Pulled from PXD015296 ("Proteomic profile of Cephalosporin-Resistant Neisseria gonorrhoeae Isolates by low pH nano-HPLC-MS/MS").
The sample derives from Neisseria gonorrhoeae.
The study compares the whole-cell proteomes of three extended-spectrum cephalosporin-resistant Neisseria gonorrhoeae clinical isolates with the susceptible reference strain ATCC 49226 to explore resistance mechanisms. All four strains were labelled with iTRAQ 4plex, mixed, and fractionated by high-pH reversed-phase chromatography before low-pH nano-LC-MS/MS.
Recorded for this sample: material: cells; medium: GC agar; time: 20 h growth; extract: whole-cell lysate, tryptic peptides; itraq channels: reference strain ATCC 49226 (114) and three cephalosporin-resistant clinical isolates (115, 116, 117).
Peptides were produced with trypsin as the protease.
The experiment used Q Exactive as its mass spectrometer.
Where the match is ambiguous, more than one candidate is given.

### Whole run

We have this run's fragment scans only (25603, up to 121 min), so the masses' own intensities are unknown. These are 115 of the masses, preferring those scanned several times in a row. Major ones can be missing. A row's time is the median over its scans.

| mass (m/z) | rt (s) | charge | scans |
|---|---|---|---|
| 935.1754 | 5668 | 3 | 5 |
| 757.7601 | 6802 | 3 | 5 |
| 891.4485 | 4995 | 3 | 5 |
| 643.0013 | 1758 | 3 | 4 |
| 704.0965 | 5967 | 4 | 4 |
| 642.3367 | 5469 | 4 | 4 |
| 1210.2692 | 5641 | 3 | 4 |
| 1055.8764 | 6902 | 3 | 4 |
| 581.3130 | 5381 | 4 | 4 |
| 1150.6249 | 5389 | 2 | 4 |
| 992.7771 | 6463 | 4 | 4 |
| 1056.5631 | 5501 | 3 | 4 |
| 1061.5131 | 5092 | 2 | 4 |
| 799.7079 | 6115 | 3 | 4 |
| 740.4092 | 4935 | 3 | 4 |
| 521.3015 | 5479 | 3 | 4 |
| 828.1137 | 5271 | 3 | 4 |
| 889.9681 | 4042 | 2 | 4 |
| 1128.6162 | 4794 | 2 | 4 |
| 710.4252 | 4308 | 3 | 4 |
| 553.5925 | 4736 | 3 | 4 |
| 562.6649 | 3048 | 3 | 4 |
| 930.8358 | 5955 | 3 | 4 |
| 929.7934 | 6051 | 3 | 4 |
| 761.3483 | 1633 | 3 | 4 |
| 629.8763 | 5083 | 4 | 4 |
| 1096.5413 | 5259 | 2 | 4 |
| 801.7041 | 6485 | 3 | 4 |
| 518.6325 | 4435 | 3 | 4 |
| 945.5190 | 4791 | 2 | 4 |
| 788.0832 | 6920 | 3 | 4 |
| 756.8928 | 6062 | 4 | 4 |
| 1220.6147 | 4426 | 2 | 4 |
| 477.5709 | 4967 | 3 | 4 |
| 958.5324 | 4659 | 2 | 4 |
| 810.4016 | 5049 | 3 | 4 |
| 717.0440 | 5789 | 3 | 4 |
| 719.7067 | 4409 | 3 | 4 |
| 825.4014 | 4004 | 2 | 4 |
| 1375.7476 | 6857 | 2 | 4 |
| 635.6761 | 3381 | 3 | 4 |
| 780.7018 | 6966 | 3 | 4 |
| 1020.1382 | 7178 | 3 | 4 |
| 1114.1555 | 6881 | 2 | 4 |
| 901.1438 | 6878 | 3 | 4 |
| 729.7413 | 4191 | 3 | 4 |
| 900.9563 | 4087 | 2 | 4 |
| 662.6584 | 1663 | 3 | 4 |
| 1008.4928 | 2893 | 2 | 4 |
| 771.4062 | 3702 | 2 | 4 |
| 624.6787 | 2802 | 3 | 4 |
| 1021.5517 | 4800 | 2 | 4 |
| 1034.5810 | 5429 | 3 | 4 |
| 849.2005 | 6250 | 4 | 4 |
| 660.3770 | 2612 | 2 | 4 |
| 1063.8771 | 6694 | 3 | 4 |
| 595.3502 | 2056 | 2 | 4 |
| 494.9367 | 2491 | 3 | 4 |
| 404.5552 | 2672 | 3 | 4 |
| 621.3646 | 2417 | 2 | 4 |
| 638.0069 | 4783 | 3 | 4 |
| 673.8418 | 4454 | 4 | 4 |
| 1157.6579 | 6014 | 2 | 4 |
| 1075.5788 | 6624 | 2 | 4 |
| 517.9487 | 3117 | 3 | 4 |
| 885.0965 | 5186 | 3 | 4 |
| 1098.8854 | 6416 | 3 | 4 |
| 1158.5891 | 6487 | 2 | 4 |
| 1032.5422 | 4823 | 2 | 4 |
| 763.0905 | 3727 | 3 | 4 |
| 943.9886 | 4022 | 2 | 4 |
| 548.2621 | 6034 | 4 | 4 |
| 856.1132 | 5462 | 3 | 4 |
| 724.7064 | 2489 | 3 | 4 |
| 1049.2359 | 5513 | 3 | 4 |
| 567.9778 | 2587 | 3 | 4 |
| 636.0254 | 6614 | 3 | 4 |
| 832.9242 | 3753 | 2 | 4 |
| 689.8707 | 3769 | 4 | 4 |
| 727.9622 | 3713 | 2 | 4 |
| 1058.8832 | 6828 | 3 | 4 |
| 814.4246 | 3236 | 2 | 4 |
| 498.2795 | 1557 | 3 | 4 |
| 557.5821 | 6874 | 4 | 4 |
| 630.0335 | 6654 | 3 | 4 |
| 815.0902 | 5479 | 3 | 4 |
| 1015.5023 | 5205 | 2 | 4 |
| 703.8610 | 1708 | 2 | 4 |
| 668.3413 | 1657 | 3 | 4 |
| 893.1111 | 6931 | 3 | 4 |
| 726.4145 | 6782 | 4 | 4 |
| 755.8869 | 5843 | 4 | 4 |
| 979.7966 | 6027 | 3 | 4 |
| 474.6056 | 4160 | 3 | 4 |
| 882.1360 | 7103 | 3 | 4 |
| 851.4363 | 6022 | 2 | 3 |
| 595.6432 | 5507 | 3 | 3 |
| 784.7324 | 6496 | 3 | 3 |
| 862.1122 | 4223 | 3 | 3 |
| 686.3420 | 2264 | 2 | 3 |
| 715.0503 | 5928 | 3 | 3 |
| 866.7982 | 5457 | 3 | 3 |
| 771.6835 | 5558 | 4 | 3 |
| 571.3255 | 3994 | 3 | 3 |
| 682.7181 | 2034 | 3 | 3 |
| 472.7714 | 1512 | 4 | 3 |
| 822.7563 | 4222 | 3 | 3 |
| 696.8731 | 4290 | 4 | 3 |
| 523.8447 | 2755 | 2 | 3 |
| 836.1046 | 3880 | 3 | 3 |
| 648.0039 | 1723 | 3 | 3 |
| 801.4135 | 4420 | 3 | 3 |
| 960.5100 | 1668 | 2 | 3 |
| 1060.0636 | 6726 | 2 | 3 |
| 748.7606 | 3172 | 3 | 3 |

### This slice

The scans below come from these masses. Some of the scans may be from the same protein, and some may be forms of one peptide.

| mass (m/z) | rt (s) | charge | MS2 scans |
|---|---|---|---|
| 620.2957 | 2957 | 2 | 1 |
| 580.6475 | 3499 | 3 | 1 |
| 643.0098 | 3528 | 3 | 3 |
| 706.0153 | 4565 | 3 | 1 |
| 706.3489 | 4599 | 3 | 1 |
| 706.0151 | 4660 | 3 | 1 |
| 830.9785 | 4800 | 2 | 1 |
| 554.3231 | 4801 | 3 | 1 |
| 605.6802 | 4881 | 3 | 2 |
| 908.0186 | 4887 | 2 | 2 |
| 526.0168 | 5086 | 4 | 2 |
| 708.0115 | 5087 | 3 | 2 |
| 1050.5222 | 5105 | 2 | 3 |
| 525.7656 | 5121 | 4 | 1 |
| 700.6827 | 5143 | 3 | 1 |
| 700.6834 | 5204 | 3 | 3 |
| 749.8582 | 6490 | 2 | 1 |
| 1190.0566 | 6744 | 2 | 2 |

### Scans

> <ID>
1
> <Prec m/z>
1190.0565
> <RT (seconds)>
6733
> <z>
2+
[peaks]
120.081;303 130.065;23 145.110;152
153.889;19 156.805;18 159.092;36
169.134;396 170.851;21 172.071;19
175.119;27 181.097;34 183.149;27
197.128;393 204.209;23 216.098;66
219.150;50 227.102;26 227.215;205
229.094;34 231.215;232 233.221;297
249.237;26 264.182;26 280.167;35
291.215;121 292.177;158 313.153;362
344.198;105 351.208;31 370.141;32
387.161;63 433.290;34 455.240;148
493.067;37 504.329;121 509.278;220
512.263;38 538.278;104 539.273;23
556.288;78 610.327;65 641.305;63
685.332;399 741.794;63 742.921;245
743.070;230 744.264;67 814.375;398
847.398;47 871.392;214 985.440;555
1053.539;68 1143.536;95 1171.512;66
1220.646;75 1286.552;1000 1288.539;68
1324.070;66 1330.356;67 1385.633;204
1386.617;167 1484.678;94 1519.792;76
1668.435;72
Likeliest peptide: [iTRAQ4plex]-FYTEEGNWDVVGNNTPVFF
Probability correct: 99%
Ion assignments:
1286.552: b9
985.440: b7
685.332: b4
814.375: b5
169.134: int(PV-CO)
197.128: int(PV)
313.153: y2
120.081: Imm-F
509.278: y4
871.392: b6
1385.633: b10
292.177: b1
145.110: cleaved tag
455.240: b2
344.198: int(PVF)
538.278: b3-H2O
1484.678: b11
556.288: b3
216.098: int(NT)
1171.512: b8
610.327: y5
387.161: int(GNNT)
159.092: Imm-W
229.094: int(NN)
264.182: a1
172.071: int(GN)

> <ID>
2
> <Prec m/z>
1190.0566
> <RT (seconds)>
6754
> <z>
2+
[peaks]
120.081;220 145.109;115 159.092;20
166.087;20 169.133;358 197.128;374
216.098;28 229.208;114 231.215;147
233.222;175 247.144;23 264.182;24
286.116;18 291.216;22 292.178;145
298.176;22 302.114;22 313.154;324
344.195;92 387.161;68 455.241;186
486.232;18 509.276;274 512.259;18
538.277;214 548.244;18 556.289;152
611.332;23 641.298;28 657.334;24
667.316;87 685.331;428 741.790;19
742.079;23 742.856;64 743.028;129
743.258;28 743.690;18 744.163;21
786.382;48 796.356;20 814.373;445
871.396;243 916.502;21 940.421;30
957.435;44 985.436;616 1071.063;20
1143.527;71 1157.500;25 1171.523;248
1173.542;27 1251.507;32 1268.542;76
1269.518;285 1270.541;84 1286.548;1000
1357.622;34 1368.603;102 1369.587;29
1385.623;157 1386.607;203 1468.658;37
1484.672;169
Same precursor as scan 1 and at about the same time. Recurring here: scan 1's b6, b7, b8, b9, b10, b11, y2 and y4.
Likeliest peptide: [iTRAQ4plex]-FYTEEGNWDVVGNNTPVFF
Probability correct: 99%
Ion assignments:
1286.548: b9
985.436: b7
814.373: b5
685.331: b4
197.128: int(PV)
169.133: int(PV-CO)
313.154: y2
1269.518: b9-NH3
509.276: y4
1171.523: b8
871.396: b6
120.081: Imm-F
538.277: b3-H2O
455.241: b2
1484.672: b11
1385.623: b10
556.289: b3
292.178: b1
145.109: cleaved tag
1368.603: b10-NH3
344.195: int(PVF)
667.316: b4-H2O
1268.542: b9-H2O
1143.527: a8
387.161: int(GNNT)
786.382: a5
1357.622: a10
216.098: int(NT)
657.334: a4
264.182: a1
247.144: int(VF)
298.176: int(TPV)
302.114: int(WD)
166.087: y1
159.092: Imm-W
796.356: b5-H2O
286.116: int(GNN)

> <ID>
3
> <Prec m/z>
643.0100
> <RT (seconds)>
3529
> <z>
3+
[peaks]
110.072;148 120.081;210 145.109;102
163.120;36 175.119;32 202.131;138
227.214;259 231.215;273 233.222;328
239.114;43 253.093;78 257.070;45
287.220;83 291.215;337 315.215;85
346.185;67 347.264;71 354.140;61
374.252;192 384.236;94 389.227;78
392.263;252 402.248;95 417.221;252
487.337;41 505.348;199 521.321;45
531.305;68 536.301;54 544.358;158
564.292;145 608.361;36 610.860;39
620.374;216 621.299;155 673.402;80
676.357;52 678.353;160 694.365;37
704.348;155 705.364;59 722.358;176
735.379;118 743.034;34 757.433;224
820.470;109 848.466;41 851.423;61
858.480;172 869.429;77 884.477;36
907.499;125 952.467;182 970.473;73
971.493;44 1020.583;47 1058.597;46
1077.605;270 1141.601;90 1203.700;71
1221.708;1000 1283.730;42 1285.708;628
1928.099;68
Likeliest peptide: [iTRAQ4plex]-GSGAFGTFTVTHDITK[iTRAQ4plex]
Probability correct: 99%
Ion assignments:
291.215: y1
392.263: y2
417.221: b4
757.433: y5
620.374: y4
120.081: Imm-F
505.348: y3
374.252: y2-H2O
952.467: b9-H2O
722.358: b7
858.480: y6
704.348: b7-H2O
110.072: Imm-H
564.292: b5
202.131: b1
145.109: cleaved tag
389.227: a4
253.093: int(HD)
869.429: b8
970.473: b9
346.185: b3
354.140: int(THD)
851.423: b8-H2O
1058.597: y8
239.114: int(TH)
487.337: y3-H2O
694.365: a7

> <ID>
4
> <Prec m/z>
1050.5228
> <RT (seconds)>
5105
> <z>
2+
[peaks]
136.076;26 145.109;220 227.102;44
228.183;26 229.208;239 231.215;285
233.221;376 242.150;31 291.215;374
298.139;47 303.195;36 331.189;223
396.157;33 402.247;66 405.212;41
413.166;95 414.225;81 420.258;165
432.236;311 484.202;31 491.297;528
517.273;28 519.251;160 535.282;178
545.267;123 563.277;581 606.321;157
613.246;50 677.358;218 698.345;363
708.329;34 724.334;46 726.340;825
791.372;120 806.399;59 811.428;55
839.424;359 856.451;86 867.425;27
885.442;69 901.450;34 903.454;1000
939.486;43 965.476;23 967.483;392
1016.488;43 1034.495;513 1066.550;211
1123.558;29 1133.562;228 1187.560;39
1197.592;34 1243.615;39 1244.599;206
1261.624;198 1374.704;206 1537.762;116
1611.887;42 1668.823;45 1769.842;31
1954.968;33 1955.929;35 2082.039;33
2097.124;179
Likeliest peptide: [iTRAQ4plex]-WTMYIQVMPEADAEK[iTRAQ4plex]
Probability correct: 99%
Ion assignments:
903.454: y7
726.340: b4
563.277: b3
491.297: y3
1034.495: y8
967.483: b6
291.215: y1
698.345: a4
839.424: b5
432.236: b2
1133.562: y9
331.189: b1
145.109: cleaved tag
677.358: y5
1066.550: b7
1374.704: y11
1244.599: y10-NH3
1261.624: y10
535.282: a3
420.258: y2
606.321: y4
545.267: b3-H2O
1537.762: y12
413.166: int(PEAD)
414.225: b2-H2O
402.247: y2-H2O
806.399: y6
811.428: a5
613.246: int(PEADAE)
298.139: int(PEA)
1668.823: y13
227.102: int(PE)
939.486: a6
1016.488: y8-H2O
405.212: int(YIQ)
1243.615: y10-H2O
303.195: a1
708.329: b4-H2O
1197.592: b8
396.157: int(TMY)
242.150: int(IQ)
1769.842: y14
484.202: int(PEADA)
136.076: Imm-Y

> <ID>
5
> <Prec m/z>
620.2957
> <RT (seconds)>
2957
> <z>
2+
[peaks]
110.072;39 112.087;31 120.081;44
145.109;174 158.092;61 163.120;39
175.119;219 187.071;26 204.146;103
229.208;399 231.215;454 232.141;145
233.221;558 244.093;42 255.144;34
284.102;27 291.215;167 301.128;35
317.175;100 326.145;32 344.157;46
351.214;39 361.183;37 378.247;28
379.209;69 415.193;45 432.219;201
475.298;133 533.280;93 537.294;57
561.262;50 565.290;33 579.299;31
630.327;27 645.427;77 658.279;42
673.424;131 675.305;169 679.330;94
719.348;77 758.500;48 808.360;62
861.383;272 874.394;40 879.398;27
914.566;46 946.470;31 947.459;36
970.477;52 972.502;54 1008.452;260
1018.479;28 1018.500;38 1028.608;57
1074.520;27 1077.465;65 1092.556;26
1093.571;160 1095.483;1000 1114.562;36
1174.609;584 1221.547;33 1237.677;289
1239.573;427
Likeliest peptide: [iTRAQ4plex]-SFWNEAGER
Probability correct: 99%
Ion assignments:
861.383: y7
1008.452: y8
175.119: y1
432.219: y4
145.109: cleaved tag
675.305: y6
232.141: b1
204.146: a1
679.330: b4
379.209: b2
158.092: y1-NH3
537.294: a3
561.262: y5
344.157: y3-NH3
415.193: y4-NH3
120.081: Imm-F
658.279: y6-NH3
351.214: a2
361.183: y3
565.290: b3
112.087: Imm-R-NH3

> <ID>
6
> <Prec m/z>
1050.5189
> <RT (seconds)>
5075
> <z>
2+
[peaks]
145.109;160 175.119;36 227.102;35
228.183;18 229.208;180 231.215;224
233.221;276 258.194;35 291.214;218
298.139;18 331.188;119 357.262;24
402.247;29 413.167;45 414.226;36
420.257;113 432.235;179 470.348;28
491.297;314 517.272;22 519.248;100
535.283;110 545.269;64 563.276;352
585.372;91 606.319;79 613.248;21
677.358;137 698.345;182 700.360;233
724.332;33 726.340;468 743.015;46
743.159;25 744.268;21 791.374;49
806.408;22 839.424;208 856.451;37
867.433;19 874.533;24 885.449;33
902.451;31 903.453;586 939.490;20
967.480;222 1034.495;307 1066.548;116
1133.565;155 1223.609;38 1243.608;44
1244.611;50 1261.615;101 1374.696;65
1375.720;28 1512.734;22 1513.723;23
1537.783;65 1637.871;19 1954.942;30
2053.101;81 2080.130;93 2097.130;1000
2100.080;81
The same precursor as scan 4. Shared peaks include that scan's y5, y6, y7, y8, y9, y10, y11 and y12.
Likeliest peptide: [iTRAQ4plex]-WTMYIQVMPEADAEK[iTRAQ4plex]
Probability correct: 99%
Ion assignments:
903.453: y7
726.340: b4
563.276: b3
491.297: y3
1034.495: y8
967.480: b6
291.214: y1
839.424: b5
698.345: a4
432.235: b2
145.109: cleaved tag
1133.565: y9
677.358: y5
331.188: b1
1066.548: b7
420.257: y2
535.283: a3
1261.615: y10
606.319: y4
1374.696: y11
1537.783: y12
545.269: b3-H2O
1244.611: y10-H2O M+1
413.167: int(PEAD)
1243.608: y10-H2O
414.226: b2-H2O
227.102: int(PE)
402.247: y2-H2O
806.408: y6
613.248: int(PEADAE)
939.490: a6
298.139: int(PEA)

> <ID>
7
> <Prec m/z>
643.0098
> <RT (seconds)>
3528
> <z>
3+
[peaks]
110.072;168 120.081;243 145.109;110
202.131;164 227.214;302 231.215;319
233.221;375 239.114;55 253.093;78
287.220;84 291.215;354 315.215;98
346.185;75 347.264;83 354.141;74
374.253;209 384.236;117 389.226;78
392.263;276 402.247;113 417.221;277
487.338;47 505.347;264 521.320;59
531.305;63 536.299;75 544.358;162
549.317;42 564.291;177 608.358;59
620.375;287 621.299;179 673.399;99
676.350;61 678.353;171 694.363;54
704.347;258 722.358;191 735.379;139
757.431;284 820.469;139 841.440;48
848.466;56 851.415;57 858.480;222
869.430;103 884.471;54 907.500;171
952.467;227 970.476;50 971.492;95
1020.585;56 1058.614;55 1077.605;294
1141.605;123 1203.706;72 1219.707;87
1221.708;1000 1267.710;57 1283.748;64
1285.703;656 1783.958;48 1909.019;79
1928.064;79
Same precursor as scan 3 and at about the same time. The peaks in common include that scan's b8, b9, y1, y2, y3, y4, y5 and y6.
Likeliest peptide: [iTRAQ4plex]-GSGAFGTFTVTHDITK[iTRAQ4plex]
Probability correct: 99%
Ion assignments:
291.215: y1
620.375: y4
757.431: y5
417.221: b4
392.263: y2
505.347: y3
704.347: b7-H2O
120.081: Imm-F
952.467: b9-H2O
858.480: y6
374.253: y2-H2O
722.358: b7
564.291: b5
110.072: Imm-H
202.131: b1
145.109: cleaved tag
869.430: b8
389.226: a4
253.093: int(HD)
346.185: b3
536.299: a5
354.141: int(THD)
851.415: b8-H2O
239.114: int(TH)
694.363: a7
970.476: b9
487.338: y3-H2O

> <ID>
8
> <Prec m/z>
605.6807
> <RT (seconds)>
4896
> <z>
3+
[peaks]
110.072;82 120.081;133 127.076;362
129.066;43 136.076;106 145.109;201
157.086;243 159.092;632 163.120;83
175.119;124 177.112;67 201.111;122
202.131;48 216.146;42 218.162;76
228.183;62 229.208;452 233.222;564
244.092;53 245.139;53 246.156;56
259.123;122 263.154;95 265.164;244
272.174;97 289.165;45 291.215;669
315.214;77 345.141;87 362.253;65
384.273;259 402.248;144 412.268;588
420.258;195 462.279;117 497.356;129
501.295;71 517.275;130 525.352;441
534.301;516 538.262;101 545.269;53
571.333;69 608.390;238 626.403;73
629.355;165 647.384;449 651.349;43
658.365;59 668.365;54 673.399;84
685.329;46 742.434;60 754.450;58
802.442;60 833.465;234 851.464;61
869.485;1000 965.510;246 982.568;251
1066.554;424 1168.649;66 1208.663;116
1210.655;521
Likeliest peptide: [iTRAQ4plex]-GPLLTQDLWLNEK[iTRAQ4plex]
Probability correct: 99%
Ion assignments:
869.485: b7
291.215: y1
159.092: Imm-W
412.268: b3
534.301: y3
647.384: y4
525.352: b4
384.273: a3
982.568: b8
608.390: b5-H2O
833.465: y5
145.109: cleaved tag
420.258: y2
402.248: y2-H2O
517.275: y3-NH3
497.356: a4
345.141: int(TQD)
626.403: b5
1168.649: b9
668.365: int(PLLTQD)
244.092: int(QD)
202.131: b1

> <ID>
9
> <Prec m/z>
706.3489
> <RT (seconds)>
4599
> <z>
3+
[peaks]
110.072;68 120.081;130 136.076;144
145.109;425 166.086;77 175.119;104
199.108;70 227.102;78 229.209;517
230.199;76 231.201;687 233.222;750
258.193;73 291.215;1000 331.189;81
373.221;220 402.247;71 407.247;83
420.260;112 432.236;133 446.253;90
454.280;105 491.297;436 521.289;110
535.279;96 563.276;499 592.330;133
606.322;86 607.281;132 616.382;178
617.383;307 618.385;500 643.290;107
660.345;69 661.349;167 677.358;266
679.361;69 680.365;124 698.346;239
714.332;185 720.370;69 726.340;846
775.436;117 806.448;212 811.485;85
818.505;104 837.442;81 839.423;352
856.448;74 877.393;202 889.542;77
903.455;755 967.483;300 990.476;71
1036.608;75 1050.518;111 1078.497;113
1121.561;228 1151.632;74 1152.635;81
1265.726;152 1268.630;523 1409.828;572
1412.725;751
Likeliest peptide: [iTRAQ4plex]-WTMYIQVM[Oxidation]PEADAEK[iTRAQ4plex] as its M+1 isotope
Probability correct: 99%
Ion assignments:
291.215: y1
726.340: b4
903.455: y7
563.276: b3
491.297: y3
145.109: cleaved tag
839.423: b5
967.483: b6
677.358: y5
698.346: a4
136.076: Imm-Y
432.236: b2
420.260: y2
535.279: a3
606.322: y4
331.189: b1
402.247: y2-H2O

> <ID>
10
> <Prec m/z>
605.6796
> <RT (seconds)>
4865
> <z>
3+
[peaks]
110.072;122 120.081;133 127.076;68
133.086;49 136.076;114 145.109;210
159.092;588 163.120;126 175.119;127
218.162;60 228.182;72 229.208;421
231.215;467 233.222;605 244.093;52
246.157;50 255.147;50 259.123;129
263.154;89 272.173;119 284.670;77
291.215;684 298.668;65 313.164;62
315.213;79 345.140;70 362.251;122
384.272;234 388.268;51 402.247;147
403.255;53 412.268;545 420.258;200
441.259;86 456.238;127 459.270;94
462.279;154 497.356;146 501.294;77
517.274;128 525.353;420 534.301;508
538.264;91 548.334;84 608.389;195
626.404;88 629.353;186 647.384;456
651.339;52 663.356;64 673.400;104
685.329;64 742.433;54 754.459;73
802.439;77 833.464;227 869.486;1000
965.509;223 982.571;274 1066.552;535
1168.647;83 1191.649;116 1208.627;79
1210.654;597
The same precursor as scan 8. Shared peaks include that scan's b7, b8, b9, y1, y2, y3, y4 and y5.
Likeliest peptide: [iTRAQ4plex]-GPLLTQDLWLNEK[iTRAQ4plex]
Probability correct: 99%
Ion assignments:
869.486: b7
291.215: y1
159.092: Imm-W
412.268: b3
534.301: y3
647.384: y4
525.353: b4
982.571: b8
384.272: a3
833.464: y5
145.109: cleaved tag
420.258: y2
608.389: b5-H2O
402.247: y2-H2O
497.356: a4
517.274: y3-NH3
626.404: b5
1168.647: b9
754.459: b6
345.140: int(TQD)
244.093: int(QD)

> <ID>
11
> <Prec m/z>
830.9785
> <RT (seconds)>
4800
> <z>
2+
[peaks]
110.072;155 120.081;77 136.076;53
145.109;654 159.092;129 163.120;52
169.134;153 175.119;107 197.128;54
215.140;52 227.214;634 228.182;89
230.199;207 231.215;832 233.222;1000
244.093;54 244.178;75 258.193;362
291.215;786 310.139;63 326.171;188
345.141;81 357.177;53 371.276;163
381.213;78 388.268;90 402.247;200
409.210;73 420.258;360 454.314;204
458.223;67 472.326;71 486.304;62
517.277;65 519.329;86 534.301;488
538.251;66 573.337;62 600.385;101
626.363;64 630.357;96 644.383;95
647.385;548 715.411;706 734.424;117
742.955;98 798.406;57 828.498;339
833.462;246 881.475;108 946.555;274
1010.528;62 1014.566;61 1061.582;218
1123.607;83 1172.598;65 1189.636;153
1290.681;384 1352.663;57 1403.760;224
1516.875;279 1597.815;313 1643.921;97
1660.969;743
Relative to scan 10, this peptide measures about 154.07 Da lighter. Recurring here: scan 10's y1, y2, y3, y4 and y5. Shifted by that mass: scan 10's b3 to 258.193 (b1 here), b4 to 371.276 (b2 here), b5 to 472.326 (b3 here), b6 to 600.385 (b4 here), b7 to 715.411 (b5 here).
Likeliest peptide: [iTRAQ4plex]-LLTQDLWLNEK[iTRAQ4plex]
Probability correct: 99%
Ion assignments:
291.215: y1
715.411: b5
145.109: cleaved tag
647.385: y4
534.301: y3
1290.681: y9
258.193: b1
420.258: y2
828.498: b6
946.555: y6
833.462: y5
1403.760: y10
1061.582: y7
230.199: a1
454.314: b3-H2O
402.247: y2-H2O
371.276: b2
1189.636: y8
159.092: Imm-W
600.385: b4
630.357: y4-NH3
345.141: int(TQD)
472.326: b3
458.223: int(LTQD)
517.277: y3-NH3
1172.598: y8-NH3
1014.566: b7
197.128: int(LT-H2O)
244.093: int(QD)
357.177: int(QDL)
215.140: int(LT)

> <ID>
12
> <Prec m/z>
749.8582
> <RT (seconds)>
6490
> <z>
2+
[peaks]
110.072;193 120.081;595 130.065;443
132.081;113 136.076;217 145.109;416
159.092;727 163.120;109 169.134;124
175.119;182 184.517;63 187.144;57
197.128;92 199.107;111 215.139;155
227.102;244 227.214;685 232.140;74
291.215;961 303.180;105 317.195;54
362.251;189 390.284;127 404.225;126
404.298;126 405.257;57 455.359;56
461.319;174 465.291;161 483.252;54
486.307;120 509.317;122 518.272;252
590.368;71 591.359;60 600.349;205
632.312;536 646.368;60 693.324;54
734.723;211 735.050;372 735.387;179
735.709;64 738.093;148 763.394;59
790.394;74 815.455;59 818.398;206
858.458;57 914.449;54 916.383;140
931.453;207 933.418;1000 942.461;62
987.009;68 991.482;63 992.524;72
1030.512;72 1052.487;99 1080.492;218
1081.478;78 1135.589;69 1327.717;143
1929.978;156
Likeliest peptide: [iTRAQ4plex]-SATNNWDFWTL
Probability correct: 99%
Ion assignments:
933.418: b7
159.092: Imm-W
120.081: Imm-F
632.312: b5
145.109: cleaved tag
518.272: b4
1080.492: b8
818.398: b6
215.139: y2-H2O
916.383: b7-NH3
404.225: b3
303.180: b2
790.394: a6
232.140: b1

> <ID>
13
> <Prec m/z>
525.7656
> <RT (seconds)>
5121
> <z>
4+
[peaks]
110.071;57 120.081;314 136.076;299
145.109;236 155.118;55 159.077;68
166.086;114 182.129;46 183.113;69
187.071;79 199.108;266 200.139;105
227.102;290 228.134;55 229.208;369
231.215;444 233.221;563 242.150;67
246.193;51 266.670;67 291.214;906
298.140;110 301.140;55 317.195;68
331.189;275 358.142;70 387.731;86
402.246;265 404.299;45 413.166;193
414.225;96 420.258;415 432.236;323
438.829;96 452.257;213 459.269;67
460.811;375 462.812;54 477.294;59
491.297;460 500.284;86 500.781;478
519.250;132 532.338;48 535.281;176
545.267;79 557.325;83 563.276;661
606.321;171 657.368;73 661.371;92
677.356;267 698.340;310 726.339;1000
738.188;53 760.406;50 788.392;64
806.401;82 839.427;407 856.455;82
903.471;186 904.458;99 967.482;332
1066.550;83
The same neutral mass as scan 4, in a different charge state and at about the same time. Recurring here: that scan's b6, b7, y1, y2, y3, y4, y5 and y6.
Likeliest peptide: [iTRAQ4plex]-WTMYIQVMPEADAEK[iTRAQ4plex]
Probability correct: 99%
Ion assignments:
726.339: b4
291.214: y1
563.276: b3
491.297: y3
420.258: y2
839.427: b5
967.482: b6
432.236: b2
698.340: a4
136.076: Imm-Y
227.102: int(PE)
331.189: b1
677.356: y5
199.108: int(PE-CO)
402.246: y2-H2O
145.109: cleaved tag
413.166: int(PEAD)
535.281: a3
606.321: y4
298.140: int(PEA)
200.139: int(QV-CO)
414.225: b2-H2O
1066.550: b7
806.401: y6
187.071: int(AD)
545.267: b3-H2O
358.142: int(MPE)
159.077: int(AD-CO)
242.150: int(IQ)
788.392: y6-H2O
228.134: int(QV)

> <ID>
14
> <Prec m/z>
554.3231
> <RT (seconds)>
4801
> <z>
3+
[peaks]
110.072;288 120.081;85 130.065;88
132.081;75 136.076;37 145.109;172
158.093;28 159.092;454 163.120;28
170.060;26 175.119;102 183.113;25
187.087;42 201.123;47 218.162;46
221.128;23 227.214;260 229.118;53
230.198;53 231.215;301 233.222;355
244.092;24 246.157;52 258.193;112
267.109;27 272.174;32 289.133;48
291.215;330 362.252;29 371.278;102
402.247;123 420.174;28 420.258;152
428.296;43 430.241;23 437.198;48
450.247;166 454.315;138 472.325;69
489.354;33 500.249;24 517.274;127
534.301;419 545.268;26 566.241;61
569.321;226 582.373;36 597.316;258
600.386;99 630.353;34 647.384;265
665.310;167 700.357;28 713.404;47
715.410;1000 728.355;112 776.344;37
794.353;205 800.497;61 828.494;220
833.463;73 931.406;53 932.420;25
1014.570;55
Same neutral mass as scan 11, at another charge and at about the same time. Recurring here: that scan's b5, b6, b7, y1, y2, y3, y4 and y5.
Likeliest peptide: [iTRAQ4plex]-LLTQDLWLNEK[iTRAQ4plex]
Probability correct: 99%
Ion assignments:
715.410: b5
159.092: Imm-W
534.301: y3
291.215: y1
647.384: y4
828.494: b6
145.109: cleaved tag
420.258: y2
454.315: b3-H2O
517.274: y3-NH3
402.247: y2-H2O
258.193: b1
371.278: b2
600.386: b4
833.463: y5
472.325: b3
800.497: a6
1014.570: b7
230.198: a1
229.118: int(DL)
201.123: int(DL-CO)
582.373: b4-H2O
630.353: y4-NH3
244.092: int(QD)

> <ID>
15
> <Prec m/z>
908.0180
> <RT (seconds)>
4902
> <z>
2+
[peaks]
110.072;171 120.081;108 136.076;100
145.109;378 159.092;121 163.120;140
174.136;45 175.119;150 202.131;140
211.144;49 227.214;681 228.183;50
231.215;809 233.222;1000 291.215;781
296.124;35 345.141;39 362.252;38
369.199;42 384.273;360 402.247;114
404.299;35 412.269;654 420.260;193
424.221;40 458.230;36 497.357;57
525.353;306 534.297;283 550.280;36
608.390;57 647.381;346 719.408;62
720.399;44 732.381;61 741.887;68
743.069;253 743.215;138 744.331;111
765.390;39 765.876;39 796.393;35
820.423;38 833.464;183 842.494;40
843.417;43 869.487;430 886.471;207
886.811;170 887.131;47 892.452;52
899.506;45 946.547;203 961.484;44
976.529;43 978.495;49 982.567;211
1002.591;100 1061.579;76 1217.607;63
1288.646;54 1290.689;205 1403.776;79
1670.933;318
The same neutral mass as scan 8, in a different charge state and at about the same time. The peaks in common include that scan's b4, b7, b8, y1, y2, y3, y4 and y5.
Likeliest peptide: [iTRAQ4plex]-GPLLTQDLWLNEK[iTRAQ4plex]
Probability correct: 99%
Ion assignments:
291.215: y1
412.269: b3
869.487: b7
145.109: cleaved tag
384.273: a3
647.381: y4
525.353: b4
534.297: y3
982.567: b8
1290.689: y9
946.547: y6
420.260: y2
833.464: y5
202.131: b1
159.092: Imm-W
402.247: y2-H2O
1403.776: y10
1061.579: y7
497.357: a4
608.390: b5-H2O
211.144: int(PL)
899.506: precursor-NH3++
174.136: a1
345.141: int(TQD)

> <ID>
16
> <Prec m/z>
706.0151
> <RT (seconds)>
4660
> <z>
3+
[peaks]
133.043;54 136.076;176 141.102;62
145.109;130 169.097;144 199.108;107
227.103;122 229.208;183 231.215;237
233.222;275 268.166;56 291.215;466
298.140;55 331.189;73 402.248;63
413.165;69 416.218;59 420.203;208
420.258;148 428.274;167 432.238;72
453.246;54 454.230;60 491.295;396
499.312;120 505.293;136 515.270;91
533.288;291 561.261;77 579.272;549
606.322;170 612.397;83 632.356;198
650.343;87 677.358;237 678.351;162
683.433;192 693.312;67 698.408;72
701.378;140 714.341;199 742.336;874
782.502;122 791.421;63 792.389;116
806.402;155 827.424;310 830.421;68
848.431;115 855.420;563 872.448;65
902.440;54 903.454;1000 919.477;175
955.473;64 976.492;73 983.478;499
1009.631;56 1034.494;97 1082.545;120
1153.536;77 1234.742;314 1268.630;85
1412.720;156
Compared with scan 13, this peptide measures about 15.99 Da heavier. The peaks in common include scan 13's b1, b2, y1, y2, y3, y4, y5 and y6. Moved by the same mass: scan 13's b3 to 579.272, b4 to 742.336, b5 to 855.420, b6 to 983.478, b7 to 1082.545.
Likeliest peptide: [iTRAQ4plex]-WTM[Oxidation]YIQVMPEADAEK[iTRAQ4plex]
Probability correct: 99%
Ion assignments:
903.454: y7
742.336: b4
855.420: b5
579.272: b3
983.478: b6
291.215: y1
491.295: y3
827.424: a5
677.358: y5
714.341: a4
136.076: Imm-Y
919.477: b6-CH4SO
606.322: y4
806.402: y6
420.258: y2
145.109: cleaved tag
227.103: int(PE)
1082.545: b7
199.108: int(PE-CO)
1034.494: y8
515.270: b3-CH4SO
561.261: b3-H2O
331.189: b1
432.238: b2
413.165: int(PEAD)
791.421: b5-CH4SO
402.248: y2-H2O
298.140: int(PEA)
Likely co-fragmented peptide: [iTRAQ4plex]-SMGIVSEAGC[Carbamidomethyl]PAVADPGANLVALAHK[iTRAQ4plex] (4+, m/z 706.62): b3 420.203, y2 428.274, y3 499.312, b4 533.288, y4 612.397, b5 632.356, y5 683.433, y6 782.502, b7 848.431, b9 976.492, y8 1009.631, y11 1234.742

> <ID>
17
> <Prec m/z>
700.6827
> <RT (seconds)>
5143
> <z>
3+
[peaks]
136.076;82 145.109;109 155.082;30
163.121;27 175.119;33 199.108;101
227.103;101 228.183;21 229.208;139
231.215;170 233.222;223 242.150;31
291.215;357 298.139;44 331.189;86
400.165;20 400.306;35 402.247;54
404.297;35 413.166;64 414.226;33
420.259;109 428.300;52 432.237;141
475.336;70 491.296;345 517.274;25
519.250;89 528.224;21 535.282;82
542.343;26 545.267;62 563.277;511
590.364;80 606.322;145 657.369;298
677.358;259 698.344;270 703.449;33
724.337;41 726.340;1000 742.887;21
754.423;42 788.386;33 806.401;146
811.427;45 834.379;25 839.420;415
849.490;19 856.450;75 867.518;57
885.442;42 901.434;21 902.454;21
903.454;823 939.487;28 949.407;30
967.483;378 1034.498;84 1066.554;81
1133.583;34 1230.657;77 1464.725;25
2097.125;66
Same neutral mass as scan 6, in a different charge state. Shared peaks include that scan's y1, y2, y3, y4, y5, y6, y7 and y8.
Likeliest peptide: [iTRAQ4plex]-WTMYIQVMPEADAEK[iTRAQ4plex]
Probability correct: 99%
Ion assignments:
726.340: b4
903.454: y7
563.277: b3
839.420: b5
967.483: b6
291.215: y1
491.296: y3
698.344: a4
677.358: y5
806.401: y6
606.322: y4
432.237: b2
145.109: cleaved tag
420.259: y2
227.103: int(PE)
199.108: int(PE-CO)
331.189: b1
1034.498: y8
136.076: Imm-Y
535.282: a3
1066.554: b7
413.166: int(PEAD)
545.267: b3-H2O
402.247: y2-H2O
811.427: a5
298.139: int(PEA)
414.226: b2-H2O
788.386: y6-H2O
242.150: int(IQ)
939.487: a6

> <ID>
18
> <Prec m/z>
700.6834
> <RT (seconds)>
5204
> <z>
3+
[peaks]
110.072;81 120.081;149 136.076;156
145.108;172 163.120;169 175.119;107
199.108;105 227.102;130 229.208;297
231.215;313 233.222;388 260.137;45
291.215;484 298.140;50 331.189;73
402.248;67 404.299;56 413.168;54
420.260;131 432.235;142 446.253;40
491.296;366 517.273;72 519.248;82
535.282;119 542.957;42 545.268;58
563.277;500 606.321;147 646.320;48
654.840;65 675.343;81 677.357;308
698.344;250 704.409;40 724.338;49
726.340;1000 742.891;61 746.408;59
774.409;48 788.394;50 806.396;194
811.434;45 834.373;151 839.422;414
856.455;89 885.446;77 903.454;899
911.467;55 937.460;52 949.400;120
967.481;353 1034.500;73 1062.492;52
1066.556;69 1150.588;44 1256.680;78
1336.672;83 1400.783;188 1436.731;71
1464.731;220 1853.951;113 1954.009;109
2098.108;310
Same precursor as scan 17. Shared peaks include that scan's y1, y2, y3, y4, y5, y6, y7 and y8.
Likeliest peptide: [iTRAQ4plex]-WTMYIQVMPEADAEK[iTRAQ4plex]
Probability correct: 99%
Ion assignments:
726.340: b4
903.454: y7
563.277: b3
291.215: y1
839.422: b5
491.296: y3
967.481: b6
677.357: y5
698.344: a4
806.396: y6
145.108: cleaved tag
136.076: Imm-Y
606.321: y4
432.235: b2
420.260: y2
227.102: int(PE)
535.282: a3
199.108: int(PE-CO)
331.189: b1
1034.500: y8
1066.556: b7
402.248: y2-H2O
545.268: b3-H2O
413.168: int(PEAD)
298.140: int(PEA)
788.394: y6-H2O
811.434: a5

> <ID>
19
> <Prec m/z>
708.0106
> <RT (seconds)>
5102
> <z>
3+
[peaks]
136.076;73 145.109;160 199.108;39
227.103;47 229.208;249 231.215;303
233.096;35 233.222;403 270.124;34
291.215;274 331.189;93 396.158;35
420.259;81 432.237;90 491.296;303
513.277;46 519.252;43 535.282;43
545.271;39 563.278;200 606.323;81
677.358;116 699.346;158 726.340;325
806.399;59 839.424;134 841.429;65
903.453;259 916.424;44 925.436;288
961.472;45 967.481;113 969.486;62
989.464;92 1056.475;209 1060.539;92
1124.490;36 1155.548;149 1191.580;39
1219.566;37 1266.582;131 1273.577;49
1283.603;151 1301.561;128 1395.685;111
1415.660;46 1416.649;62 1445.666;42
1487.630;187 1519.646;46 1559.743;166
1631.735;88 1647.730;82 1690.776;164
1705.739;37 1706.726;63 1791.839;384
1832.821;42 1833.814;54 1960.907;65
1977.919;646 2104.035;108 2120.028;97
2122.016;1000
Likeliest peptide: no peptide assigned

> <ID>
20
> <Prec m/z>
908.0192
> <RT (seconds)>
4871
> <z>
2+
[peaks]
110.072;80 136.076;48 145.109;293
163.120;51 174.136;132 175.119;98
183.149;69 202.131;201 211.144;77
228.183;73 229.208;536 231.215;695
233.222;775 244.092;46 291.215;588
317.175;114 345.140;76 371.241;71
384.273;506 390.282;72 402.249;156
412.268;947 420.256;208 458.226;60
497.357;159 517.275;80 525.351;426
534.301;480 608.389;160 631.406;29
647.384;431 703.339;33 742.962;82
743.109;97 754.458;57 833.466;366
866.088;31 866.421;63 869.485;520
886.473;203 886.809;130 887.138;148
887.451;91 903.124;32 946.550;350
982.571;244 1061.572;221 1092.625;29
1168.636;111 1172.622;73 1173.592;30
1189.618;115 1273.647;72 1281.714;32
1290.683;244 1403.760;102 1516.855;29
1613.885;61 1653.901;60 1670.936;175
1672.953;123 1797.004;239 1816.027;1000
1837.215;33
The same precursor as scan 15. Recurring here: that scan's y2, y3, y4, y5, y6, y7, y9 and y10.
Likeliest peptide: [iTRAQ4plex]-GPLLTQDLWLNEK[iTRAQ4plex]
Probability correct: 99%
Ion assignments:
412.268: b3
291.215: y1
869.485: b7
384.273: a3
534.301: y3
647.384: y4
525.351: b4
833.466: y5
946.550: y6
145.109: cleaved tag
982.571: b8
1290.683: y9
1061.572: y7
420.256: y2
202.131: b1
608.389: b5-H2O
497.357: a4
402.249: y2-H2O
174.136: a1
1189.618: y8
1168.636: b9
1403.760: y10
517.275: y3-NH3
211.144: int(PL)
345.140: int(TQD)
1172.622: y8-NH3
1273.647: y9-NH3
183.149: int(PL-CO)
1613.885: y12
458.226: int(LTQD)
754.458: b6
244.092: int(QD)
1516.855: y11

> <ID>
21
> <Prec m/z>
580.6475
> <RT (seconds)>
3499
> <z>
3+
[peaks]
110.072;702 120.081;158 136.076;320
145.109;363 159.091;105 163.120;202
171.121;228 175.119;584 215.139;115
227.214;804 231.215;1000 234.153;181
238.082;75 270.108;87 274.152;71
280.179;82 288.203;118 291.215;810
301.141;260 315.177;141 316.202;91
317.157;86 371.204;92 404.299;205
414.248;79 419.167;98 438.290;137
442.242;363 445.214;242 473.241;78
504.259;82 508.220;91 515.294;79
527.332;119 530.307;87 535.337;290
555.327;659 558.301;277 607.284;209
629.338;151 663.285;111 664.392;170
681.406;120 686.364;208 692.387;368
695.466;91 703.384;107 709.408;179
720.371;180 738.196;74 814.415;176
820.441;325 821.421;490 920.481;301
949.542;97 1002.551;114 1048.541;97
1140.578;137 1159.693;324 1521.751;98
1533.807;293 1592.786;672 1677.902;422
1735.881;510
Likeliest peptide: [iTRAQ4plex]-PEALHQVTIVMSDR
Probability correct: 99%
Ion assignments:
110.072: Imm-H
555.327: b4
175.119: y1
821.421: y7
692.387: b5
145.109: cleaved tag
442.242: b3
820.441: b6
920.481: y8
607.284: y5
720.371: y6
664.392: a5
527.332: a4
1002.551: b8-H2O
1048.541: y9
371.204: b2
508.220: y4
414.248: a3

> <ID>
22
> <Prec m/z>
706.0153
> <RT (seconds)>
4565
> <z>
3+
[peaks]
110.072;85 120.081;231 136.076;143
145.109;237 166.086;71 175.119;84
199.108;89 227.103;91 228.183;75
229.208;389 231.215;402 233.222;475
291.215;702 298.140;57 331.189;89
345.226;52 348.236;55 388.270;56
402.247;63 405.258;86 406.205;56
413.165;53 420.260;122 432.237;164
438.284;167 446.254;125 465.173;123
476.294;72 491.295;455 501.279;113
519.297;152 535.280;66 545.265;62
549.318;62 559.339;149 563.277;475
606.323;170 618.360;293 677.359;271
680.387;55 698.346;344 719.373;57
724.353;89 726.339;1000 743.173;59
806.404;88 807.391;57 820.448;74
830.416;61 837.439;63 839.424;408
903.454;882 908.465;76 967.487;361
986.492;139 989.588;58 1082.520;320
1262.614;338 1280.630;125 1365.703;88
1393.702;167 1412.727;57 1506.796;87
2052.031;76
Same precursor as scan 16, but 2 min earlier. A modification may sit on another residue here, which would move the fragments between the two sites. Shared peaks include that scan's b2, y1, y2, y3, y4, y5, y6 and y7.
Likeliest peptide: [iTRAQ4plex]-WTMYIQVM[Oxidation]PEADAEK[iTRAQ4plex]
Probability correct: 99%
Ion assignments:
726.339: b4
903.454: y7
291.215: y1
563.277: b3
491.295: y3
839.424: b5
967.487: b6
698.346: a4
677.359: y5
145.109: cleaved tag
606.323: y4
432.237: b2
136.076: Imm-Y
986.492: y8-CH4SO
420.260: y2
227.103: int(PE)
199.108: int(PE-CO)
331.189: b1
806.404: y6
535.280: a3
402.247: y2-H2O
545.265: b3-H2O
298.140: int(PEA)
413.165: int(PEAD)

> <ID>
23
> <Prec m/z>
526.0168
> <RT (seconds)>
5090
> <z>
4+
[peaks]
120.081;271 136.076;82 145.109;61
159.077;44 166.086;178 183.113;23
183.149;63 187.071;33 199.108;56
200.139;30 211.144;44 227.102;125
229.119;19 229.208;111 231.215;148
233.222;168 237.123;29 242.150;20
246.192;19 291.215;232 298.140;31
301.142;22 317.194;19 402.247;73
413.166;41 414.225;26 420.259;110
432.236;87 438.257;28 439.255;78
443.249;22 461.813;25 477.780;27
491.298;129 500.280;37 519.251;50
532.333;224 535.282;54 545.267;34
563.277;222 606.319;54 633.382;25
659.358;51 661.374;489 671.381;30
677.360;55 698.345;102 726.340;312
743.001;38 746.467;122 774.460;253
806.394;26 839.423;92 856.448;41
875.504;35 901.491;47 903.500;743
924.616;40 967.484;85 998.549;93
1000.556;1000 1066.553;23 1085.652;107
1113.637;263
Likeliest peptide: [iTRAQ4plex]-WTMYIQVMPEADAEK[iTRAQ4plex] as its M+1 isotope
Probability correct: 99%
Ion assignments:
726.340: b4
291.215: y1
563.277: b3
491.298: y3
420.259: y2
698.345: a4
839.423: b5
432.236: b2
967.484: b6
136.076: Imm-Y
402.247: y2-H2O
145.109: cleaved tag
677.360: y5
535.282: a3
606.319: y4
413.166: int(PEAD)
545.267: b3-H2O
298.140: int(PEA)
806.394: y6
414.225: b2-H2O
1066.553: b7

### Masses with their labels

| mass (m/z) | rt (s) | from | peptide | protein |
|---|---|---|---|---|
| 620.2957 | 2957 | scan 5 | [iTRAQ4plex]-SFWNEAGER | Catalase (B4RR54) |
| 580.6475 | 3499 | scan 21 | [iTRAQ4plex]-PEALHQVTIVMSDR | Catalase (B4RR54) |
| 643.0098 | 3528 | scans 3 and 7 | [iTRAQ4plex]-GSGAFGTFTVTHDITK[iTRAQ4plex] | Catalase (B4RR54) |
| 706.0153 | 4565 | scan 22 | [iTRAQ4plex]-WTMYIQVM[Oxidation]PEADAEK[iTRAQ4plex] | Catalase (B4RR54) |
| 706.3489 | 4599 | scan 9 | [iTRAQ4plex]-WTMYIQVM[Oxidation]PEADAEK[iTRAQ4plex] as its M+1 isotope | Catalase (B4RR54) |
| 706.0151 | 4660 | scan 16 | [iTRAQ4plex]-WTM[Oxidation]YIQVMPEADAEK[iTRAQ4plex] | Catalase (B4RR54) |
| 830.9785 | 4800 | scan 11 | [iTRAQ4plex]-LLTQDLWLNEK[iTRAQ4plex] | Catalase (B4RR54) |
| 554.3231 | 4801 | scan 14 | [iTRAQ4plex]-LLTQDLWLNEK[iTRAQ4plex] | Catalase (B4RR54) |
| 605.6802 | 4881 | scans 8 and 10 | [iTRAQ4plex]-GPLLTQDLWLNEK[iTRAQ4plex] | Catalase (B4RR54) |
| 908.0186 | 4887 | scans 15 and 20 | [iTRAQ4plex]-GPLLTQDLWLNEK[iTRAQ4plex] | Catalase (B4RR54) |
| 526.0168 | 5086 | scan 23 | [iTRAQ4plex]-WTMYIQVMPEADAEK[iTRAQ4plex] as its M+1 isotope | Catalase (B4RR54) |
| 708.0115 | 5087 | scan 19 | not assigned | - |
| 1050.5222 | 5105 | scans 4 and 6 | [iTRAQ4plex]-WTMYIQVMPEADAEK[iTRAQ4plex] | Catalase (B4RR54) |
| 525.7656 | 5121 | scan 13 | [iTRAQ4plex]-WTMYIQVMPEADAEK[iTRAQ4plex] | Catalase (B4RR54) |
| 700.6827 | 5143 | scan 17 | [iTRAQ4plex]-WTMYIQVMPEADAEK[iTRAQ4plex] | Catalase (B4RR54) |
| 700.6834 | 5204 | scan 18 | [iTRAQ4plex]-WTMYIQVMPEADAEK[iTRAQ4plex] | Catalase (B4RR54) |
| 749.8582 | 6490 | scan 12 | [iTRAQ4plex]-SATNNWDFWTL | Catalase (B4RR54) |
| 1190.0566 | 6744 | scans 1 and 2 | [iTRAQ4plex]-FYTEEGNWDVVGNNTPVFF | Catalase (B4RR54) |

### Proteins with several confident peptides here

- Scans 1, 2, 3, 4, 5, 6, 7, 8, 9, 10, 11, 12, 13, 14, 15, 16, 17, 18, 20, 21, 22 and 23: 8 peptides of Catalase (NGK_2512, B4RR54). These scans cover residues 32-44, 62-77, 120-138, 162-172, 174-187, 205-213 and 261-275 of its 504 residues.